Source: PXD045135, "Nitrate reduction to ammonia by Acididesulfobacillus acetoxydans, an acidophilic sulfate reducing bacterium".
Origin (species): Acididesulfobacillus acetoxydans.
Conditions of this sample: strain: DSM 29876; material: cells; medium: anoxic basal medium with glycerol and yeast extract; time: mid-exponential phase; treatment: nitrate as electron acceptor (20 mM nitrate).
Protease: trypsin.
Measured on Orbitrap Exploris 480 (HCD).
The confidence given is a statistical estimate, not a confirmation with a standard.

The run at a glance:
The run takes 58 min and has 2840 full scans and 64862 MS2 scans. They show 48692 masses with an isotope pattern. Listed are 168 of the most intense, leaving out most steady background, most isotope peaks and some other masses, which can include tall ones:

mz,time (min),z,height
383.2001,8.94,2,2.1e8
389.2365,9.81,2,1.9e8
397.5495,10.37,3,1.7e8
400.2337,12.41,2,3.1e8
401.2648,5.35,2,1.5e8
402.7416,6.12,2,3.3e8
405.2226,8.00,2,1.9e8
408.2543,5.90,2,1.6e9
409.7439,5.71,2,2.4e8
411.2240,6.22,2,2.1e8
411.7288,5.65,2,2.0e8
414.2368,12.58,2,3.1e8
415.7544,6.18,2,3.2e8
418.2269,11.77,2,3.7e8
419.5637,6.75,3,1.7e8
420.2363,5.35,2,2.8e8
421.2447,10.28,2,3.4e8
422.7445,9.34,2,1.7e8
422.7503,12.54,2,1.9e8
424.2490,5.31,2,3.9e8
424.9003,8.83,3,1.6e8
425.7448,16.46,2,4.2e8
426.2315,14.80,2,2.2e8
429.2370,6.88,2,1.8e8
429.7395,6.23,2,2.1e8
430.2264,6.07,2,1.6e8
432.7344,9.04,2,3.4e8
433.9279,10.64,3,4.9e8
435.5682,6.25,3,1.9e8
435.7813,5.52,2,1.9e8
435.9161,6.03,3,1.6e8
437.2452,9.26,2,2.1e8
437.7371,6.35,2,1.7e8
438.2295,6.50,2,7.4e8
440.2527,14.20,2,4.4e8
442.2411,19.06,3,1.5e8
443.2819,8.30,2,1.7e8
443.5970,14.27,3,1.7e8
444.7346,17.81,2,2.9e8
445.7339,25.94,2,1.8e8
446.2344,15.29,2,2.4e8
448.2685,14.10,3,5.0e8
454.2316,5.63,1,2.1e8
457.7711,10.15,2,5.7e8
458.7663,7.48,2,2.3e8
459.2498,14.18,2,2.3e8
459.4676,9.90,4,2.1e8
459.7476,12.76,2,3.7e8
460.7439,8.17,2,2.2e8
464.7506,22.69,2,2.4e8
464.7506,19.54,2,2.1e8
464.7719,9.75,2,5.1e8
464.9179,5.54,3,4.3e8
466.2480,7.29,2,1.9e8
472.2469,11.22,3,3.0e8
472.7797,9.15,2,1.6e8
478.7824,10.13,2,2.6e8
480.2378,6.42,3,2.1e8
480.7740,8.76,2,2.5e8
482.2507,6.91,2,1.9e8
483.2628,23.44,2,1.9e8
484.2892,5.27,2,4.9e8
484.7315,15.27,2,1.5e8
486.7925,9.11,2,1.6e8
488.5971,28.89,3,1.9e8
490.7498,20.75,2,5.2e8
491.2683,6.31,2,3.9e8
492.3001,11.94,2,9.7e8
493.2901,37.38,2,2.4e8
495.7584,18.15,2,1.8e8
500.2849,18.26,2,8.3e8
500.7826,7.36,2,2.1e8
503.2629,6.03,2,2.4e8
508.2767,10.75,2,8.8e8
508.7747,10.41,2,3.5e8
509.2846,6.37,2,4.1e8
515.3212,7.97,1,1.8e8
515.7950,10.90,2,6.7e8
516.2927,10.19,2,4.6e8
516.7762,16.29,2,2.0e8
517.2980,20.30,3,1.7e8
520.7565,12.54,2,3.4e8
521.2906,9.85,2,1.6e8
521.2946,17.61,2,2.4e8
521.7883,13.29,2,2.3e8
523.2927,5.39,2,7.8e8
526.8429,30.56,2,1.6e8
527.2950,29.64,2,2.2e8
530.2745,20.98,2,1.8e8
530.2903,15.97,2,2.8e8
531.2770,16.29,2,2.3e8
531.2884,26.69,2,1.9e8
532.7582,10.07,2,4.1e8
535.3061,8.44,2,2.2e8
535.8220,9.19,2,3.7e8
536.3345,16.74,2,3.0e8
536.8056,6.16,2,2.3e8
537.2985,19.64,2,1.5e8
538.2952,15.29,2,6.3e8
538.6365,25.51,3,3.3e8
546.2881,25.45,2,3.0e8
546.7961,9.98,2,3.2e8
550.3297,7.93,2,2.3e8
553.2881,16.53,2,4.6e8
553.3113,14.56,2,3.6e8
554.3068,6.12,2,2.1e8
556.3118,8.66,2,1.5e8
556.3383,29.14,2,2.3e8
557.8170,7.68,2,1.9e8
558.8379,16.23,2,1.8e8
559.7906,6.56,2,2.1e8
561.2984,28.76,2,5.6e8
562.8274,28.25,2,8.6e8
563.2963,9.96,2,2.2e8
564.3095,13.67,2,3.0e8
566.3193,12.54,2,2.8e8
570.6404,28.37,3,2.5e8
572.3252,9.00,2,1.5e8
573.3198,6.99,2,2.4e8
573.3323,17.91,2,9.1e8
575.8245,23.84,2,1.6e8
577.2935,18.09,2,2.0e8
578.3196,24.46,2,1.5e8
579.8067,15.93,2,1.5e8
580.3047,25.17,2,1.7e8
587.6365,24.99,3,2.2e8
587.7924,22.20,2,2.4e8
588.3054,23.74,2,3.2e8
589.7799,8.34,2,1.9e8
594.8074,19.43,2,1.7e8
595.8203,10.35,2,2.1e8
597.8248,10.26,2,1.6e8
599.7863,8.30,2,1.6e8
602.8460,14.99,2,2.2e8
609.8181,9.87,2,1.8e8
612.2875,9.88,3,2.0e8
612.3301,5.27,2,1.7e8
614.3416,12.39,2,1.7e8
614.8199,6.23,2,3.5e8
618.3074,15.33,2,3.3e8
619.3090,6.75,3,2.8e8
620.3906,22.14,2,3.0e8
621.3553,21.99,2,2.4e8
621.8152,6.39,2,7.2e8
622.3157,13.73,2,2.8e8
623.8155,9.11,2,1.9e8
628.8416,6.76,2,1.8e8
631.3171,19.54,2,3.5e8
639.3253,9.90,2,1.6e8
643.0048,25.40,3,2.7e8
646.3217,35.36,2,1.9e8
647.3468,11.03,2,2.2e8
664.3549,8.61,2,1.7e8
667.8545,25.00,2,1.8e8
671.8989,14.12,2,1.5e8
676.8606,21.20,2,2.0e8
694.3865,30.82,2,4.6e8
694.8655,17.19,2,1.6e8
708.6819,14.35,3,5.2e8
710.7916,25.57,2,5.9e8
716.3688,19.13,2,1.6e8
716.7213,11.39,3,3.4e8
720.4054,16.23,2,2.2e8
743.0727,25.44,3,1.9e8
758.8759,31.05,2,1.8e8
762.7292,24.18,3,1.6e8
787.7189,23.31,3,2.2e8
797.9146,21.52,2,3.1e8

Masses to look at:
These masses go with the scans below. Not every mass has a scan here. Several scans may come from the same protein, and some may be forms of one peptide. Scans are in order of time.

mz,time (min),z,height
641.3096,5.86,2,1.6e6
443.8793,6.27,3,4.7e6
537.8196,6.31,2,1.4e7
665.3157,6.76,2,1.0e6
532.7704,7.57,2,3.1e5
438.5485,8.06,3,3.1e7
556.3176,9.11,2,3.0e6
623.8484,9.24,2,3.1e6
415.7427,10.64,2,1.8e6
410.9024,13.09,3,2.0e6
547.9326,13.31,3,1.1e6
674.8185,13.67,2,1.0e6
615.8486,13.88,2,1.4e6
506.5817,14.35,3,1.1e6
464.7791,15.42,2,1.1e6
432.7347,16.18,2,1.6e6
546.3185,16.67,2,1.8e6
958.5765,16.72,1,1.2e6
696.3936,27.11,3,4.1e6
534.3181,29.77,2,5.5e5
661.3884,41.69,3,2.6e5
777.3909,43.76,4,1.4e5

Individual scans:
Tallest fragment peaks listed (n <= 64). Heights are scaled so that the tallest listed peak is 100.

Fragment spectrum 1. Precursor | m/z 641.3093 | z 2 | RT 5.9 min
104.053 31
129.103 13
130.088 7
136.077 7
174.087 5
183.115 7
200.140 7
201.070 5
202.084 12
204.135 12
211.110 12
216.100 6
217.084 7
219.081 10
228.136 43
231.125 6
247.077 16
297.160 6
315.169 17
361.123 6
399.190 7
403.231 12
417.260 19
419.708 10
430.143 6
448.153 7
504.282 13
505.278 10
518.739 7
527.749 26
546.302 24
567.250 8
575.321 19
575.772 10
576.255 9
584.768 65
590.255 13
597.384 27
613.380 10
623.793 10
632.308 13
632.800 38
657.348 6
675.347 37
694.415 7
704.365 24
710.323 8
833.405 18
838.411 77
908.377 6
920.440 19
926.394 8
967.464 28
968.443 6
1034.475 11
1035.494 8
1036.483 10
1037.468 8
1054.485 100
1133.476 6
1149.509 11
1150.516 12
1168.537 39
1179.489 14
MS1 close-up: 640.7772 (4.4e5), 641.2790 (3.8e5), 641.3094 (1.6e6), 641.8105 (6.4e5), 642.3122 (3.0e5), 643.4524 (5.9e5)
Candidate: INSEYEENRK
Certainty: 99%
Not ruled out: none
From: histidine kinase (DEACI_2921, A0A8S0X687)
Peak assignments: 1054.485 -> y8, 838.411 -> y6, 584.768 -> y9^2, 228.136 -> b2, 1168.537 -> y9, 632.800 -> p-17^2, 675.347 -> y5, 967.464 -> y7, 527.749 -> y8^2, 546.302 -> y4, 417.260 -> y3, 315.169 -> b3, 632.308 -> p-18^2, 129.103 -> y1-18, 590.255 -> b5-17, 211.110 -> b2-17, 1150.516 -> y9-18, 202.084 -> int. NS, 419.708 -> y6^2, 1036.483 -> y8-18, 576.255 -> y9-17^2, 1037.468 -> y8-17, 518.739 -> y8-18^2, 200.140 -> a2, 136.077 -> Imm-Y, 130.088 -> y1-17, 217.084 -> int. SE, 297.160 -> b3-18, 174.087 -> int. NS-28
Likely interfering peptide: MDNSEEATAQGK, charge 2, m/z 640.78; its peaks: 204.135 -> y2, 247.077 -> b2, 361.123 -> b3, 403.231 -> y4, 448.153 -> b4, 504.282 -> y5, 575.321 -> y6, 704.365 -> y7, 833.405 -> y8, 920.440 -> y9, 1034.475 -> y10, 1149.509 -> y11

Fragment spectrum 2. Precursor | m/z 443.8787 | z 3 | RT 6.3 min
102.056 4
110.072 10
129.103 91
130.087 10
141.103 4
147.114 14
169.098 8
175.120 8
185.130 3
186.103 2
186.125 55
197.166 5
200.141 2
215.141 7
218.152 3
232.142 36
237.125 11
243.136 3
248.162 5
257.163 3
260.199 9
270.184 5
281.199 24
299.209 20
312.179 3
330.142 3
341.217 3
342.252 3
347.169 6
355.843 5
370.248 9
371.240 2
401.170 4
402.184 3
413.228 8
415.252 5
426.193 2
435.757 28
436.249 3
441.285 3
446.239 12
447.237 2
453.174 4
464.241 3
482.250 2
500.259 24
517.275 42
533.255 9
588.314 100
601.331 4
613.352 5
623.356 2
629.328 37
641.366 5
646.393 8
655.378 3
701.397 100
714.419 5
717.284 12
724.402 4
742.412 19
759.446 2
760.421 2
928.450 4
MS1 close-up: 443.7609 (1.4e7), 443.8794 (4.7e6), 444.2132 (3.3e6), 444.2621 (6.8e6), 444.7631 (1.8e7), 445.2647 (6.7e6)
Candidate: TFH(+15.99)GEELSTHR
Certainty: 30%
Not ruled out: none
From: Anaerobic nitric oxide reductase flavorubredoxin (DEACI_1566, A0A8S0WYQ5), if the peptide is right
Peak assignments: 500.259 -> y4, 717.284 -> b6, 110.072 -> Imm-H, 175.120 -> y1, 413.228 -> y3, 613.352 -> y5, 928.450 -> y8, 102.056 -> Imm-E, 312.179 -> y2, 402.184 -> b3, 482.250 -> y4-18

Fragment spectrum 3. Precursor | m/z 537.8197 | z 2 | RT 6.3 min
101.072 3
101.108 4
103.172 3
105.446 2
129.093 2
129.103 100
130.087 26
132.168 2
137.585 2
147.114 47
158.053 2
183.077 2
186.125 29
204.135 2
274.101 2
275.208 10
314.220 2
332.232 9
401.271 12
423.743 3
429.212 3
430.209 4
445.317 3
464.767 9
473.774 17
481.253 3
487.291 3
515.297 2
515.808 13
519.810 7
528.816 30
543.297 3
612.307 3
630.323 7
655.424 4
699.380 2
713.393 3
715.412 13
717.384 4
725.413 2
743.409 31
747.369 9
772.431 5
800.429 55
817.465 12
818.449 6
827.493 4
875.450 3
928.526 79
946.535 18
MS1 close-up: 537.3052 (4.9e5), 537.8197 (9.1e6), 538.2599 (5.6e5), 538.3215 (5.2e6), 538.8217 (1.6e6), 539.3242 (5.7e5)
Candidate: TGDRLSLGKK
Certainty: 99%
Not ruled out: none
From: Anaerobic nitric oxide reductase flavorubredoxin (DEACI_1566, A0A8S0WYQ5)
Peak assignments: 129.103 -> y1-18, 928.526 -> b9, 800.429 -> b8, 147.114 -> y1, 743.409 -> b7, 528.816 -> p-18^2, 186.125 -> int. GK, 130.087 -> y1-17, 715.412 -> a7, 401.271 -> y7^2, 275.208 -> y2, 464.767 -> b9^2, 332.232 -> y3, 630.323 -> b6, 772.431 -> a8, 430.209 -> b4, 101.108 -> Imm-K, 445.317 -> y4, 543.297 -> b5, 487.291 -> y9^2, 612.307 -> b6-18, 515.297 -> a5, 314.220 -> y6-18^2, 274.101 -> b3

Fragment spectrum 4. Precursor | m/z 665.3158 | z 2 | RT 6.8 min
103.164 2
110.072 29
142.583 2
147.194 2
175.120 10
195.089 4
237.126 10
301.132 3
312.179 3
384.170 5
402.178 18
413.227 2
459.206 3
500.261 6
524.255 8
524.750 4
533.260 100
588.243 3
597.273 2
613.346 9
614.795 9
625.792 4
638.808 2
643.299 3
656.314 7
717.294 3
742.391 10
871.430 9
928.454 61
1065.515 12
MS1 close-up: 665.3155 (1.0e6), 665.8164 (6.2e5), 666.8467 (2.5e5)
Candidate: not identified

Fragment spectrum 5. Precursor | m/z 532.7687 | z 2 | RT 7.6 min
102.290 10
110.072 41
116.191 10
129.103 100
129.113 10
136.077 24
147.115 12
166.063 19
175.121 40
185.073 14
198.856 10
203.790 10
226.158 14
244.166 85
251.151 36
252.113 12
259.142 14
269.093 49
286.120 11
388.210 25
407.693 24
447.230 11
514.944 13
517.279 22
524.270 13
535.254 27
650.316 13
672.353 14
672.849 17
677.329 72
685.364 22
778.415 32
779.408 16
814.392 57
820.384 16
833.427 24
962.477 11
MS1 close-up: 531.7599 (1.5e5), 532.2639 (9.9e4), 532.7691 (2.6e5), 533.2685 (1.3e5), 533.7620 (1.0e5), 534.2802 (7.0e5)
Candidate: IHHPEEFR
Certainty: 90%
Not ruled out: none
From: histidine kinase (DEACI_2921, A0A8S0X687)
Peak assignments: 677.329 -> y5, 814.392 -> y6, 110.072 -> Imm-H, 175.121 -> y1, 251.151 -> b2, 388.210 -> b3, 407.693 -> y6^2, 129.113 -> Imm-R

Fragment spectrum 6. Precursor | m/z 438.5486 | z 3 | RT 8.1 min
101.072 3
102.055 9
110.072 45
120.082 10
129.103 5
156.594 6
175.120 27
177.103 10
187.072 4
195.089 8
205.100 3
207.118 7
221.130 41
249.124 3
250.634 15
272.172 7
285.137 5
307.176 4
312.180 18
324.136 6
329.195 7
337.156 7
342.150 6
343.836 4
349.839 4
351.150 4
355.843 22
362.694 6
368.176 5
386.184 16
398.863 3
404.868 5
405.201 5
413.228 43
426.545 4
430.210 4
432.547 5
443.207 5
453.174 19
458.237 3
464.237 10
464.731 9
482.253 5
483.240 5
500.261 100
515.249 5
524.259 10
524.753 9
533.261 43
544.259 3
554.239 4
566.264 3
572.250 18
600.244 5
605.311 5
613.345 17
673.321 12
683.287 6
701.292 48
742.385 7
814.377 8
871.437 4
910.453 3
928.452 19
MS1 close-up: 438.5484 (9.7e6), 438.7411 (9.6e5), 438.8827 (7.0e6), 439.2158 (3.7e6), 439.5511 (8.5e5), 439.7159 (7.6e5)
Candidate: TFHGEELSTHR
Certainty: 99%
Not ruled out: none
From: Anaerobic nitric oxide reductase flavorubredoxin (DEACI_1566, A0A8S0WYQ5)
Peak assignments: 500.261 -> y4, 701.292 -> b6, 110.072 -> Imm-H, 413.228 -> y3, 533.261 -> y9^2, 221.130 -> a2, 175.120 -> y1, 355.843 -> y9^3, 453.174 -> int. HGEE, 928.452 -> y8, 572.250 -> b5, 312.180 -> y2, 613.345 -> y5, 386.184 -> b3, 250.634 -> y4^2, 524.259 -> y9-18^2, 120.082 -> Imm-F, 102.055 -> Imm-E, 464.731 -> y8^2, 814.377 -> b7, 195.089 -> int. HG, 207.118 -> y3^2, 742.385 -> y6, 362.694 -> y6-18^2, 683.287 -> b6-18, 156.594 -> y2^2, 482.253 -> y4-18, 368.176 -> b3-18, 405.201 -> y10^3 isotope, 404.868 -> y10^3, 432.547 -> p-18^3, 443.207 -> b4, 285.137 -> int. FH, 554.239 -> b5-18, 307.176 -> y5^2, 871.437 -> y7, 351.150 -> b6^2, 187.072 -> int. GE, 249.124 -> b2, 544.259 -> a5

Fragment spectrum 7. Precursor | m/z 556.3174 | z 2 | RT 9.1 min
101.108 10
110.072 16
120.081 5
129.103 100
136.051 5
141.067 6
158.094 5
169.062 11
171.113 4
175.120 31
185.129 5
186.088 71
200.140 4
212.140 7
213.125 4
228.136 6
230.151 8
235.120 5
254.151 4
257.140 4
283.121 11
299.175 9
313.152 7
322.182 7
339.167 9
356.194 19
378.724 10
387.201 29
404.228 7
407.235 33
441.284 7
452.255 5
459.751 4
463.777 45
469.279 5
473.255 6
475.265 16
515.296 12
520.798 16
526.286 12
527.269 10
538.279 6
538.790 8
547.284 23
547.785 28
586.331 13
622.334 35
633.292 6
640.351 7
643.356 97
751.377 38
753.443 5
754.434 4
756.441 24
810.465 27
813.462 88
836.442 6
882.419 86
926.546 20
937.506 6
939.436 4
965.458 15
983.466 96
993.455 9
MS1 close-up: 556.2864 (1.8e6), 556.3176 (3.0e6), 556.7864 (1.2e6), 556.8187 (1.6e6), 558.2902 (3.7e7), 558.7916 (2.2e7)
Candidate: ANLGLGAKPDR
Certainty: 99%
Not ruled out: none
From: Predicted metal-binding protein (DUF2103) (DEACI_1822, A0A8S0W7V3)
Peak assignments: 643.356 -> y6, 813.462 -> y8, 186.088 -> b2, 463.777 -> y9^2, 407.235 -> y8^2, 175.120 -> y1, 387.201 -> y3, 756.441 -> y7, 926.546 -> y9, 356.194 -> b4, 520.798 -> y10^2, 586.331 -> y5, 515.296 -> y4, 169.062 -> b2-17, 378.724 -> y7^2, 101.108 -> Imm-K, 299.175 -> b3, 339.167 -> b4-17, 322.182 -> y6^2, 441.284 -> a5, 228.136 -> int. NL, 158.094 -> a2, 452.255 -> b5-17, 469.279 -> b5, 200.140 -> int. AK, 171.113 -> int. LG
Likely interfering peptide: KTMEFATQR, charge 2, m/z 556.29; its peaks: 230.151 -> b2, 404.228 -> y3, 475.265 -> y4, 622.334 -> y5, 751.377 -> y6, 882.419 -> y7, 983.466 -> y8

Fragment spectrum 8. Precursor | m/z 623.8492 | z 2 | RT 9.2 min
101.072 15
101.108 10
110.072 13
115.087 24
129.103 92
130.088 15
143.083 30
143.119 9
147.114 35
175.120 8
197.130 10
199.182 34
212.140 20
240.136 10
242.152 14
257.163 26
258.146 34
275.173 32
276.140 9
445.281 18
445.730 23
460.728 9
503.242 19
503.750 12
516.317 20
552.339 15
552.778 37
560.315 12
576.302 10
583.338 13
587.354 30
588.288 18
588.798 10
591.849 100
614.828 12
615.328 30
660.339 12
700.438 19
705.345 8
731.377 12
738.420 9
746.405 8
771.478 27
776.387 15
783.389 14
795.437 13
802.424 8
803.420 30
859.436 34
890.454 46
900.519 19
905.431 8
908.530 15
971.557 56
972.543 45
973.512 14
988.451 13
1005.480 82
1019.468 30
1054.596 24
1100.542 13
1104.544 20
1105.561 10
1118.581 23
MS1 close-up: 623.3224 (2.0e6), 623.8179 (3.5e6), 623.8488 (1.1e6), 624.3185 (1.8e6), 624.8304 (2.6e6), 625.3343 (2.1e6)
Candidate: KM(+15.99)AEAIAAGIQK
Certainty: 99%
Not ruled out: none
From: Anaerobic nitric oxide reductase flavorubredoxin (DEACI_1566, A0A8S0WYQ5)
Peak assignments: 591.849 -> p-64^2, 129.103 -> y1-18, 971.557 -> y10, 147.114 -> y1, 258.146 -> y2-17, 859.436 -> b9, 275.173 -> y2, 615.328 -> p-17^2, 587.354 -> y6, 771.478 -> y8, 257.163 -> y2-18, 1054.596 -> y11-64, 1118.581 -> y11, 212.140 -> b2-64, 516.317 -> y5, 900.519 -> y9, 700.438 -> y7, 445.281 -> y4, 908.530 -> b10-64, 101.072 -> Imm-Q, 130.088 -> y1-17, 242.152 -> int. AGI, 795.437 -> b9-64, 660.339 -> b6, 731.377 -> b7, 101.108 -> a1, 738.420 -> b8-64, 276.140 -> b2, 802.424 -> b8

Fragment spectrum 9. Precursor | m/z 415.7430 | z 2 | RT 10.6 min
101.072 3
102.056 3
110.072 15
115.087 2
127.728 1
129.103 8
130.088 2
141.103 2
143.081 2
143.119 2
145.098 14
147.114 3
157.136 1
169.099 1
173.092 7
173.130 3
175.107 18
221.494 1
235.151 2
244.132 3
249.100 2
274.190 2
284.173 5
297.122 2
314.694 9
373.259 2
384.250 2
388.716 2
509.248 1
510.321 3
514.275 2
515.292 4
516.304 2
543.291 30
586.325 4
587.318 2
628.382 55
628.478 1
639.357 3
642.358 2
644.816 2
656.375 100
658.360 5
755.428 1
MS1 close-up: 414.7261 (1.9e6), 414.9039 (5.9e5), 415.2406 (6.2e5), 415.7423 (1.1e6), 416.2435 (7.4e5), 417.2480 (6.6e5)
Candidate: LRESGIVG
Certainty: 80%
Not ruled out: none
From: Aldehyde oxidase and xanthine dehydrogenase, a/b hammerhead domain protein (DEACI_0301, A0A8S0W9Z3), if the peptide is right
Peak assignments: 656.375 -> b6, 628.382 -> a6, 543.291 -> b5, 175.107 -> y2, 515.292 -> a5, 102.056 -> Imm-E, 639.357 -> b6-17, 755.428 -> b7

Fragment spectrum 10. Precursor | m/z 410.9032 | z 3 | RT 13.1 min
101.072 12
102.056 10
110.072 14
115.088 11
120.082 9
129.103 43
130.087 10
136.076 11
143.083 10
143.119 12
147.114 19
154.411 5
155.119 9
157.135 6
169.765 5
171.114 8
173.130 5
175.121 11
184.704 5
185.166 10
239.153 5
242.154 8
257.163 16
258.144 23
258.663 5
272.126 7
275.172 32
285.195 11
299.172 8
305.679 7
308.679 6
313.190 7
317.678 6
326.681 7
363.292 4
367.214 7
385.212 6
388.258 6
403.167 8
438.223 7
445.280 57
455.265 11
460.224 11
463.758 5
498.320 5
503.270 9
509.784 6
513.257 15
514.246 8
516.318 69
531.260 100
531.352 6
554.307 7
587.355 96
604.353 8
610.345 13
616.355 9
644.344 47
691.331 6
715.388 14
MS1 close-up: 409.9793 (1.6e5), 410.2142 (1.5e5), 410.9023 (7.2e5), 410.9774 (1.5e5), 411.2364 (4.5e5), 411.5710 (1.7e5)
Compared with scan 8, this peptide measures about 16.00 Da lighter. Shared peaks include scan 8's y1, y2, y4, y5 and y6. Shifted by that mass: scan 8's b6 to 644.344, b7 to 715.388.
Candidate: KMAEAIAAGIQK
Certainty: 99%
Not ruled out: none
From: Anaerobic nitric oxide reductase flavorubredoxin (DEACI_1566, A0A8S0WYQ5)
Peak assignments: 531.260 -> b5, 587.355 -> y6, 516.318 -> y5, 445.280 -> y4, 644.344 -> b6, 129.103 -> y1-18, 275.172 -> y2, 258.144 -> y2-17, 147.114 -> y1, 257.163 -> y2-18, 513.257 -> b5-18, 715.388 -> b7, 143.119 -> int. GI-28, 101.072 -> Imm-Q, 115.088 -> int. AA-28, 460.224 -> b4, 143.083 -> int. AA, 130.087 -> y1-17, 102.056 -> Imm-E, 503.270 -> a5, 616.355 -> a6, 171.114 -> int. GI, 403.167 -> int. MAEA, 299.172 -> int. GIQ, 242.154 -> int. IQ, 272.126 -> int. AEA, 313.190 -> int. IAAG, 385.212 -> int. AEAI, 388.258 -> y3, 258.663 -> y5^2

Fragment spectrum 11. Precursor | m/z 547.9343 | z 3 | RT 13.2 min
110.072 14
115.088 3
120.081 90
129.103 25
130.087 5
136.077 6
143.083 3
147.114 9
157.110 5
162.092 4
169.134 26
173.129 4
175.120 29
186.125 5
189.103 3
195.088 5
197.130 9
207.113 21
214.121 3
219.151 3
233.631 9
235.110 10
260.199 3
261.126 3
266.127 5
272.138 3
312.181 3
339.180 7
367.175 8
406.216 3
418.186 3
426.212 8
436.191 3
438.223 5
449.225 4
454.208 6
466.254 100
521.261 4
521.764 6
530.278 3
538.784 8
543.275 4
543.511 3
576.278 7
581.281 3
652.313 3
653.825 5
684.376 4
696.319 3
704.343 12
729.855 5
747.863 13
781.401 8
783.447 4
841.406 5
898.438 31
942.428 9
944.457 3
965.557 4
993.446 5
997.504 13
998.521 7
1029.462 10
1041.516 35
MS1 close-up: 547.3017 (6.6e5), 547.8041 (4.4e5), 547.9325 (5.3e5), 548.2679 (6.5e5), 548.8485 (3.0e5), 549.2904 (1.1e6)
Candidate: FSTAGHPYSLDPGHR
Certainty: 99%
Not ruled out: none
From: Aldehyde oxidase and xanthine dehydrogenase, a/b hammerhead domain protein (DEACI_0301, A0A8S0W9Z3)
Peak assignments: 466.254 -> y4, 120.081 -> Imm-F, 1041.516 -> y9, 175.120 -> y1, 207.113 -> a2, 110.072 -> Imm-H, 747.863 -> y14^2, 704.343 -> y13^2, 235.110 -> b2, 233.631 -> y4^2, 367.175 -> int. TAGH, 781.401 -> y7, 136.077 -> Imm-Y, 521.764 -> y9^2 isotope, 157.110 -> y1-18, 195.088 -> int. GH, 266.127 -> int. AGH, 653.825 -> y12^2, 521.261 -> y9^2, 449.225 -> y4-17, 312.181 -> y2, 944.457 -> y8, 581.281 -> y5, 261.126 -> int. PY

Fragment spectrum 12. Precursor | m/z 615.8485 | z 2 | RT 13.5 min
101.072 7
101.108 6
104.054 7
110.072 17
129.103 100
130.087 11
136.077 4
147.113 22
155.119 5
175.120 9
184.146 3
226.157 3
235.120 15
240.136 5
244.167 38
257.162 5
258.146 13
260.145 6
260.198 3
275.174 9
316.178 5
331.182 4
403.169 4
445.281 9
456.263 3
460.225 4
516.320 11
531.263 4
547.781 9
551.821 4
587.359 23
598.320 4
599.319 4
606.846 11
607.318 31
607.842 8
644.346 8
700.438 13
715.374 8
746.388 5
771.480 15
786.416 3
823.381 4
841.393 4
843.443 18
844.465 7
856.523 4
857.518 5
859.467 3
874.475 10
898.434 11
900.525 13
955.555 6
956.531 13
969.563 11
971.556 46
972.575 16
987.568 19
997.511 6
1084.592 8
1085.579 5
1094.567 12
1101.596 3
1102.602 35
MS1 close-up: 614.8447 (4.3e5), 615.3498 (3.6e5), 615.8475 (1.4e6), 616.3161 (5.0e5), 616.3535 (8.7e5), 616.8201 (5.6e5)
Same neutral mass as scan 10, in a different charge state and at about the same time. Recurring here: that scan's b5, b6, b7, y1, y2, y4, y5 and y6.
Candidate: KMAEAIAAGIQK
Certainty: 99%
Not ruled out: none
From: Anaerobic nitric oxide reductase flavorubredoxin (DEACI_1566, A0A8S0WYQ5)
Peak assignments: 129.103 -> y1-18, 971.556 -> y10, 1102.602 -> y11, 587.359 -> y6, 147.113 -> y1, 843.443 -> b9, 771.480 -> y8, 258.146 -> y2-17, 700.438 -> y7, 956.531 -> b10, 900.525 -> y9, 606.846 -> p-18^2, 516.320 -> y5, 130.087 -> y1-17, 445.281 -> y4, 275.174 -> y2, 644.346 -> b6, 1084.592 -> b11, 715.374 -> b7, 101.072 -> Imm-Q, 104.054 -> Imm-M, 260.145 -> b2, 101.108 -> a1, 1085.579 -> y11-17, 257.162 -> y2-18, 331.182 -> b3, 531.263 -> b5, 403.169 -> int. MAEA, 460.225 -> b4, 786.416 -> b8

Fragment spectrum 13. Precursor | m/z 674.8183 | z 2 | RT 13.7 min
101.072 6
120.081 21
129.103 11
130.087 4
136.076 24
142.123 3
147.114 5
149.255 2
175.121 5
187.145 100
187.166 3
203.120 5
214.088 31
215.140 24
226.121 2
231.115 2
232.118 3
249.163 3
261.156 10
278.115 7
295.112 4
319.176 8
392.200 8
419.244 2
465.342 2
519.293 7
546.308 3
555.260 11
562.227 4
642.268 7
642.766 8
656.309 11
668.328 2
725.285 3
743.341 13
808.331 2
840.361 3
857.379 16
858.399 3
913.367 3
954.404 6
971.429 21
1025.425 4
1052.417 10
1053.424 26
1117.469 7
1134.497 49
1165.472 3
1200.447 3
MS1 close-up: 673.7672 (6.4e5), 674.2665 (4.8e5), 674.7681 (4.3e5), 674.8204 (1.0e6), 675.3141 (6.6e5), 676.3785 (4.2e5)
Candidate: TIYNNSTYMNK
Certainty: 99%
Not ruled out: none
From: histidine kinase (DEACI_2921, A0A8S0X687)
Peak assignments: 187.145 -> a2, 1134.497 -> y9, 136.076 -> Imm-Y, 215.140 -> b2, 971.429 -> y8, 857.379 -> y7, 743.341 -> y6, 129.103 -> y1-18, 656.309 -> y5, 555.260 -> y4, 261.156 -> y2, 392.200 -> y3, 278.115 -> int. YN, 1117.469 -> y9-17, 954.404 -> y8-17, 147.114 -> y1, 130.087 -> y1-17, 295.112 -> int. YM, 840.361 -> y7-17

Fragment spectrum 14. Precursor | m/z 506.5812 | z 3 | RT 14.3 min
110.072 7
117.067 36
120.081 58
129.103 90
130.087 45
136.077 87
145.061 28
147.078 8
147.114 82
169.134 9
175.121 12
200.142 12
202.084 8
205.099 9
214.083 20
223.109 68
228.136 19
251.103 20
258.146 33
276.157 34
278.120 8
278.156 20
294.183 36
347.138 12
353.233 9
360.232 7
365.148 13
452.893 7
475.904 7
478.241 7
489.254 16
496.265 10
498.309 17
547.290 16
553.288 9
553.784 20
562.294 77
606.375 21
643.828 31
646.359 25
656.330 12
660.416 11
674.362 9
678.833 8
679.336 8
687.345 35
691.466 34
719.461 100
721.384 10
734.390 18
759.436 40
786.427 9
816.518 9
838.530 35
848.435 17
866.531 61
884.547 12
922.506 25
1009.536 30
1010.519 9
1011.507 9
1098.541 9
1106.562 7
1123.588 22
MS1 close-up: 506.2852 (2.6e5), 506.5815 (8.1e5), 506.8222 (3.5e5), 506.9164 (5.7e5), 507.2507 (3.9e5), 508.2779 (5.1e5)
Candidate: GSSYNSYLVRDEK
Certainty: 99%
Not ruled out: none
From: Anaerobic nitric oxide reductase flavorubredoxin (DEACI_1566, A0A8S0WYQ5)
Peak assignments: 129.103 -> y1-18, 136.077 -> Imm-Y, 147.114 -> y1, 562.294 -> y9^2, 223.109 -> int. SY-28, 130.087 -> y1-17, 759.436 -> y6, 117.067 -> a2, 687.345 -> y11^2, 276.157 -> y2, 258.146 -> y2-18, 643.828 -> y10^2, 1009.536 -> y8, 145.061 -> b2, 922.506 -> y7, 646.359 -> y5, 1123.588 -> y9, 251.103 -> int. SY, 553.784 -> y9-17^2, 214.083 -> b3-18, 547.290 -> y4, 365.148 -> int. SYN, 347.138 -> int. SYN-18, 496.265 -> y8-18^2, 553.288 -> y9-18^2, 679.336 -> y11-17^2 isotope, 202.084 -> int. NS, 678.833 -> y11-17^2, 1106.562 -> y9-17

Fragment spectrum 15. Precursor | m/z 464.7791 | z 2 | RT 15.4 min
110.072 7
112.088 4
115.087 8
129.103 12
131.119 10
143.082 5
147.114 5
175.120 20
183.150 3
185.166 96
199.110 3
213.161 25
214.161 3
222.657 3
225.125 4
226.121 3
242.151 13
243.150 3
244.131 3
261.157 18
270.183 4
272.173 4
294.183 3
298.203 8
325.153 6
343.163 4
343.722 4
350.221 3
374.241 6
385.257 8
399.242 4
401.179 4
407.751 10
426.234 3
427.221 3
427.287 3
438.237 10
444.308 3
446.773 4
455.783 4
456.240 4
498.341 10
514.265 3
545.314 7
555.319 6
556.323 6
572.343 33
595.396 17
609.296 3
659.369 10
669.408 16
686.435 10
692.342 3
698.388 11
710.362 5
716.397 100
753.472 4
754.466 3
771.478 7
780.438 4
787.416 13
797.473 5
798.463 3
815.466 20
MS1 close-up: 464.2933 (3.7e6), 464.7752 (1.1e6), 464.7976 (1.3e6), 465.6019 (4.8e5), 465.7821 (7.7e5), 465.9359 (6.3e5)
Candidate: LVGSPTINK
Certainty: 99%
Not ruled out: none
From: Anaerobic nitric oxide reductase flavorubredoxin (DEACI_1566, A0A8S0WYQ5)
Peak assignments: 716.397 -> y7, 185.166 -> a2, 572.343 -> y5, 213.161 -> b2, 815.466 -> y8, 261.157 -> y2, 129.103 -> y1-18, 698.388 -> y7-18, 659.369 -> y6, 374.241 -> y3, 555.319 -> b6, 147.114 -> y1, 343.163 -> int. GSPT, 270.183 -> b3, 426.234 -> int. PTIN, 199.110 -> int. PT, 244.131 -> y2-17

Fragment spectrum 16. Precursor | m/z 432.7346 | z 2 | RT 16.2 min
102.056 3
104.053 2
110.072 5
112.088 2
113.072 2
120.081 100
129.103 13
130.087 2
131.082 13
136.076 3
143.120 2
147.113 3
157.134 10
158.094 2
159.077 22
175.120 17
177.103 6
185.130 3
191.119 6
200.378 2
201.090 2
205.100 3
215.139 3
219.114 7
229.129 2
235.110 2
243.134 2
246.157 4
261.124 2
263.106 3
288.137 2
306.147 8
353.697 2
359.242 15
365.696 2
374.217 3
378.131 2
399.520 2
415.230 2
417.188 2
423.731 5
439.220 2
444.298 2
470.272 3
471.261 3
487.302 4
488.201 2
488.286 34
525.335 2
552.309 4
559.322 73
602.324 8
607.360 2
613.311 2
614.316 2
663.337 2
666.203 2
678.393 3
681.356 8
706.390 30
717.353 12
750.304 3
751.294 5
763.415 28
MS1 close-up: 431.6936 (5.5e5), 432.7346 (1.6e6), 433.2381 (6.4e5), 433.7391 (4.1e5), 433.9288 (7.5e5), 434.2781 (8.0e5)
Candidate: TGFAEIAR
Certainty: 99%
Not ruled out: none
From: histidine kinase (DEACI_2921, A0A8S0X687)
Peak assignments: 120.081 -> Imm-F, 559.322 -> y5, 488.286 -> y4, 706.390 -> y6, 763.415 -> y7, 159.077 -> b2, 175.120 -> y1, 359.242 -> y3, 131.082 -> a2, 157.134 -> int. IA-28, 306.147 -> b3, 219.114 -> int. FA, 177.103 -> int. GF-28, 191.119 -> int. FA-28, 423.731 -> p-18^2, 246.157 -> y2, 102.056 -> Imm-E, 205.100 -> int. GF, 471.261 -> y4-17, 215.139 -> int. EI-28, 470.272 -> y4-18, 185.130 -> int. IA, 353.697 -> y6^2, 201.090 -> int. AE, 158.094 -> y1-17, 112.088 -> Imm-R-17, 288.137 -> b3-18, 243.134 -> int. EI, 229.129 -> y2-17

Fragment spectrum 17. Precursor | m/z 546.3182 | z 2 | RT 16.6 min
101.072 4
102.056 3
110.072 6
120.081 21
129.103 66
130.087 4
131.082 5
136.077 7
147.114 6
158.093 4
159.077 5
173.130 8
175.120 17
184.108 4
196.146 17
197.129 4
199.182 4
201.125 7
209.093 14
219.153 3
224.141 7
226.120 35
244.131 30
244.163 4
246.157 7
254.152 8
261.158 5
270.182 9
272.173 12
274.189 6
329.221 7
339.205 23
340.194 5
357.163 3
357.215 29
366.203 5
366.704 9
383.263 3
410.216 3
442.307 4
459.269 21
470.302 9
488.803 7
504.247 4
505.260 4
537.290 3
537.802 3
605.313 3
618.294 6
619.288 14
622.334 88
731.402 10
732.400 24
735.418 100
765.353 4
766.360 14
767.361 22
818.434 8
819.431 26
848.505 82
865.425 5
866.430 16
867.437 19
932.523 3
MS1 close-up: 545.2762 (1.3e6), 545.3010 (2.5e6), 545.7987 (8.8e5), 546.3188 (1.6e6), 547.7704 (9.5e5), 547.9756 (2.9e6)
Candidate: DKLIYGNLR
Certainty: 99%
Not ruled out: none
From: RNA polymerase sigma factor (DEACI_0180, A0A8S0W9U0)
Peak assignments: 735.418 -> y6, 622.334 -> y5, 848.505 -> y7, 226.120 -> b2-18, 244.131 -> b2, 357.215 -> b3, 339.205 -> b3-18, 459.269 -> y4, 175.120 -> y1, 470.302 -> b4, 136.077 -> Imm-Y, 488.803 -> y8^2, 329.221 -> a3, 442.307 -> a4, 158.093 -> y1-17, 537.802 -> p-17^2, 605.313 -> y5-17

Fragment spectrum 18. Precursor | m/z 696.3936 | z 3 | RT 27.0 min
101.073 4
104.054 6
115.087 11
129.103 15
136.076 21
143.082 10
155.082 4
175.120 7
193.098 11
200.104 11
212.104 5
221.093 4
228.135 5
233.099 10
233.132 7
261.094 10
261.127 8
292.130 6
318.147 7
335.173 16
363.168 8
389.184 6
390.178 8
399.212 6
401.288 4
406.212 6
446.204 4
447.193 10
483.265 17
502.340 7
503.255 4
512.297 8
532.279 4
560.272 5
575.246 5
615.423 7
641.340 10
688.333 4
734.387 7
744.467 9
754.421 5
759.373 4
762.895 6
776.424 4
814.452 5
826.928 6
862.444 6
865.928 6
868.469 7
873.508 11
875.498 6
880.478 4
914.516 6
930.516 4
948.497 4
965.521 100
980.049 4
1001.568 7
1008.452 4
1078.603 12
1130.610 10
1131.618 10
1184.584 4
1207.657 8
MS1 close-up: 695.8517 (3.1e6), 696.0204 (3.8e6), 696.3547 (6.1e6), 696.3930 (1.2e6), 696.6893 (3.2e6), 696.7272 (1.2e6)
Candidate: KMAEAIAAGIQKVNSDITVK
Certainty: 90%
Not ruled out: none
From: Anaerobic nitric oxide reductase flavorubredoxin (DEACI_1566, A0A8S0WYQ5)
Peak assignments: 129.103 -> y1-18, 1131.618 -> y10, 862.444 -> b17-17^2, 875.498 -> y8, 914.516 -> y18^2, 104.054 -> Imm-M, 814.452 -> b16^2, 980.049 -> y19^2, 101.073 -> Imm-Q, 776.424 -> y7

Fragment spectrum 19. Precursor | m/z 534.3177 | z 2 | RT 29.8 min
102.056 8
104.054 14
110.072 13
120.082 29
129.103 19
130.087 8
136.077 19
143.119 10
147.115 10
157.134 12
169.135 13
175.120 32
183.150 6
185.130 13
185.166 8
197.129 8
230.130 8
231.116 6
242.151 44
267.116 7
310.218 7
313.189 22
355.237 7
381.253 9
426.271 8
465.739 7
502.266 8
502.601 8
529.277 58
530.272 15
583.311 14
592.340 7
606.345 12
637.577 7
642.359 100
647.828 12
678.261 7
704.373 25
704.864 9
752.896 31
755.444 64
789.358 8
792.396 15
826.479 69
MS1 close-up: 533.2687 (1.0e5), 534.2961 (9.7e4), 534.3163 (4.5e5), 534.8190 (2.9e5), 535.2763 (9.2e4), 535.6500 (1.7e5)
Candidate: AGIALLSD(-18.01)GLR
Certainty: 50%
Not ruled out: AGIALLS(-18.01)DGLR (40%)
From: Anaerobic nitric oxide reductase flavorubredoxin (DEACI_1566, A0A8S0WYQ5)
Peak assignments (first sequence): 642.359 -> y6, 826.479 -> y8, 755.444 -> y7, 529.277 -> y5, 242.151 -> b3, 175.120 -> y1, 313.189 -> b4, 185.130 -> int. IA, 157.134 -> int. IA-28, 426.271 -> b5, 355.237 -> int. GIAL

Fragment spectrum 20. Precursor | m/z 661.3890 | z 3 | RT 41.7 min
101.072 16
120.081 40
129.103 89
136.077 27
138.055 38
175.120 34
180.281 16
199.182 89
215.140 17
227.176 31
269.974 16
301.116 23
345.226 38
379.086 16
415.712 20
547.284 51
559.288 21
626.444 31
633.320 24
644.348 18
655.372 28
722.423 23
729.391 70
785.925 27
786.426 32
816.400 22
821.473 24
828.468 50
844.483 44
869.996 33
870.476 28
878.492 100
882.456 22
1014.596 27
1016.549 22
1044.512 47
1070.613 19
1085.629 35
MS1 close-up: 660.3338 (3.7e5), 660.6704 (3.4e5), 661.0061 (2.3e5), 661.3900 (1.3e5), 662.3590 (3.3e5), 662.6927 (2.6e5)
Candidate: LINGELEKAGIALLSDGLR
Certainty: 90%
Not ruled out: none
From: Anaerobic nitric oxide reductase flavorubredoxin (DEACI_1566, A0A8S0WYQ5)
Peak assignments: 878.492 -> y17^2, 199.182 -> a2, 547.284 -> y5, 844.483 -> y8, 345.226 -> y3, 1085.629 -> y11, 175.120 -> y1, 227.176 -> b2, 655.372 -> p-18^3, 1014.596 -> y10, 821.473 -> y16^2, 301.116 -> int. NGE

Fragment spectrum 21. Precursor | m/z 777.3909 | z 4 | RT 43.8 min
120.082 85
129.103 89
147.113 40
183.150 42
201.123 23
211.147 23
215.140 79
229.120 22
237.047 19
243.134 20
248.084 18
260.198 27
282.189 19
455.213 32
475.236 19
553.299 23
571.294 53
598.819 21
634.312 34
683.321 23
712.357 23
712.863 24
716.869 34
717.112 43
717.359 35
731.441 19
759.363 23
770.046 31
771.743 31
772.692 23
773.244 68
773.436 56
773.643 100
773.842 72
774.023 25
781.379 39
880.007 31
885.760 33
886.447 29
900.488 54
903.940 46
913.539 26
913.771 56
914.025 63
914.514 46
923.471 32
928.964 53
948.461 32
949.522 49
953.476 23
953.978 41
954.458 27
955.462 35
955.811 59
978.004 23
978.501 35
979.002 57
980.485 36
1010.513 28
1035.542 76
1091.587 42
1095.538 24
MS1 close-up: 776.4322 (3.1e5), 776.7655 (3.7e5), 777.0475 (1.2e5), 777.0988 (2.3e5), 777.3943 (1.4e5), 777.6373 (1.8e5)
Candidate: EIPLEDIDYIVMNHVEGDHSGALPALMK
Certainty: 90%
Not ruled out: none
From: Anaerobic nitric oxide reductase flavorubredoxin (DEACI_1566, A0A8S0WYQ5)
Peak assignments: 129.103 -> y1-18, 215.140 -> a2, 903.940 -> y17^2, 953.978 -> y18^2 isotope, 147.113 -> y1, 781.379 -> y15^2, 955.462 -> y26^3, 712.863 -> y14^2, 953.476 -> y18^2, 598.819 -> y12^2, 243.134 -> b2

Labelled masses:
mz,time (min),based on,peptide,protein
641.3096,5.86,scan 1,INSEYEENRK,histidine kinase (A0A8S0X687)
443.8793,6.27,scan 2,TFH(+15.99)GEELSTHR (only a guess),"Anaerobic nitric oxide reductase flavorubredoxin (A0A8S0WYQ5), if the peptide is right"
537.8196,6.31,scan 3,TGDRLSLGKK,Anaerobic nitric oxide reductase flavorubredoxin (A0A8S0WYQ5)
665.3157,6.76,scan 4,unlabelled,-
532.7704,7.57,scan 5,IHHPEEFR,histidine kinase (A0A8S0X687)
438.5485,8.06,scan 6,TFHGEELSTHR,Anaerobic nitric oxide reductase flavorubredoxin (A0A8S0WYQ5)
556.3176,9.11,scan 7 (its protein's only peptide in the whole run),ANLGLGAKPDR,Predicted metal-binding protein (DUF2103) (A0A8S0W7V3) (rests on one peptide)
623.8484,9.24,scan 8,KM(+15.99)AEAIAAGIQK,Anaerobic nitric oxide reductase flavorubredoxin (A0A8S0WYQ5)
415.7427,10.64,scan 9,LRESGIVG (uncertain),"Aldehyde oxidase and xanthine dehydrogenase, a/b hammerhead domain protein (A0A8S0W9Z3), if the peptide is right"
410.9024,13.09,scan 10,KMAEAIAAGIQK,Anaerobic nitric oxide reductase flavorubredoxin (A0A8S0WYQ5)
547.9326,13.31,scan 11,FSTAGHPYSLDPGHR,"Aldehyde oxidase and xanthine dehydrogenase, a/b hammerhead domain protein (A0A8S0W9Z3)"
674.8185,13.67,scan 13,TIYNNSTYMNK,histidine kinase (A0A8S0X687)
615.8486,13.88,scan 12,KMAEAIAAGIQK,Anaerobic nitric oxide reductase flavorubredoxin (A0A8S0WYQ5)
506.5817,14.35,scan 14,GSSYNSYLVRDEK,Anaerobic nitric oxide reductase flavorubredoxin (A0A8S0WYQ5)
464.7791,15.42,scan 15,LVGSPTINK,Anaerobic nitric oxide reductase flavorubredoxin (A0A8S0WYQ5)
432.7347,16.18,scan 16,TGFAEIAR,histidine kinase (A0A8S0X687)
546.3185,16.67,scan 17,DKLIYGNLR,RNA polymerase sigma factor (A0A8S0W9U0)
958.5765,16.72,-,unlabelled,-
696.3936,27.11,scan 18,KMAEAIAAGIQKVNSDITVK,Anaerobic nitric oxide reductase flavorubredoxin (A0A8S0WYQ5)
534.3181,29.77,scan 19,AGIALLSD(-18.01)GLR (site uncertain),Anaerobic nitric oxide reductase flavorubredoxin (A0A8S0WYQ5)
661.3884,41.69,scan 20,LINGELEKAGIALLSDGLR,Anaerobic nitric oxide reductase flavorubredoxin (A0A8S0WYQ5)
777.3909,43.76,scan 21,EIPLEDIDYIVMNHVEGDHSGALPALMK,Anaerobic nitric oxide reductase flavorubredoxin (A0A8S0WYQ5)

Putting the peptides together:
- Scans 1, 5, 13 and 16: 4 peptides of histidine kinase (DEACI_2921, A0A8S0X687). These scans cover residues 70-77, 145-152, 188-197 and 238-248 of its 455 residues.
- Scans 3, 6, 8, 10, 12, 14, 15, 18, 19, 20 and 21: 9 peptides of Anaerobic nitric oxide reductase flavorubredoxin (DEACI_1566, A0A8S0WYQ5). These scans cover residues 21-44, 66-93, 125-134, 265-284, 307-315 and 353-371 of its 396 residues. Scan 2 may belong here too.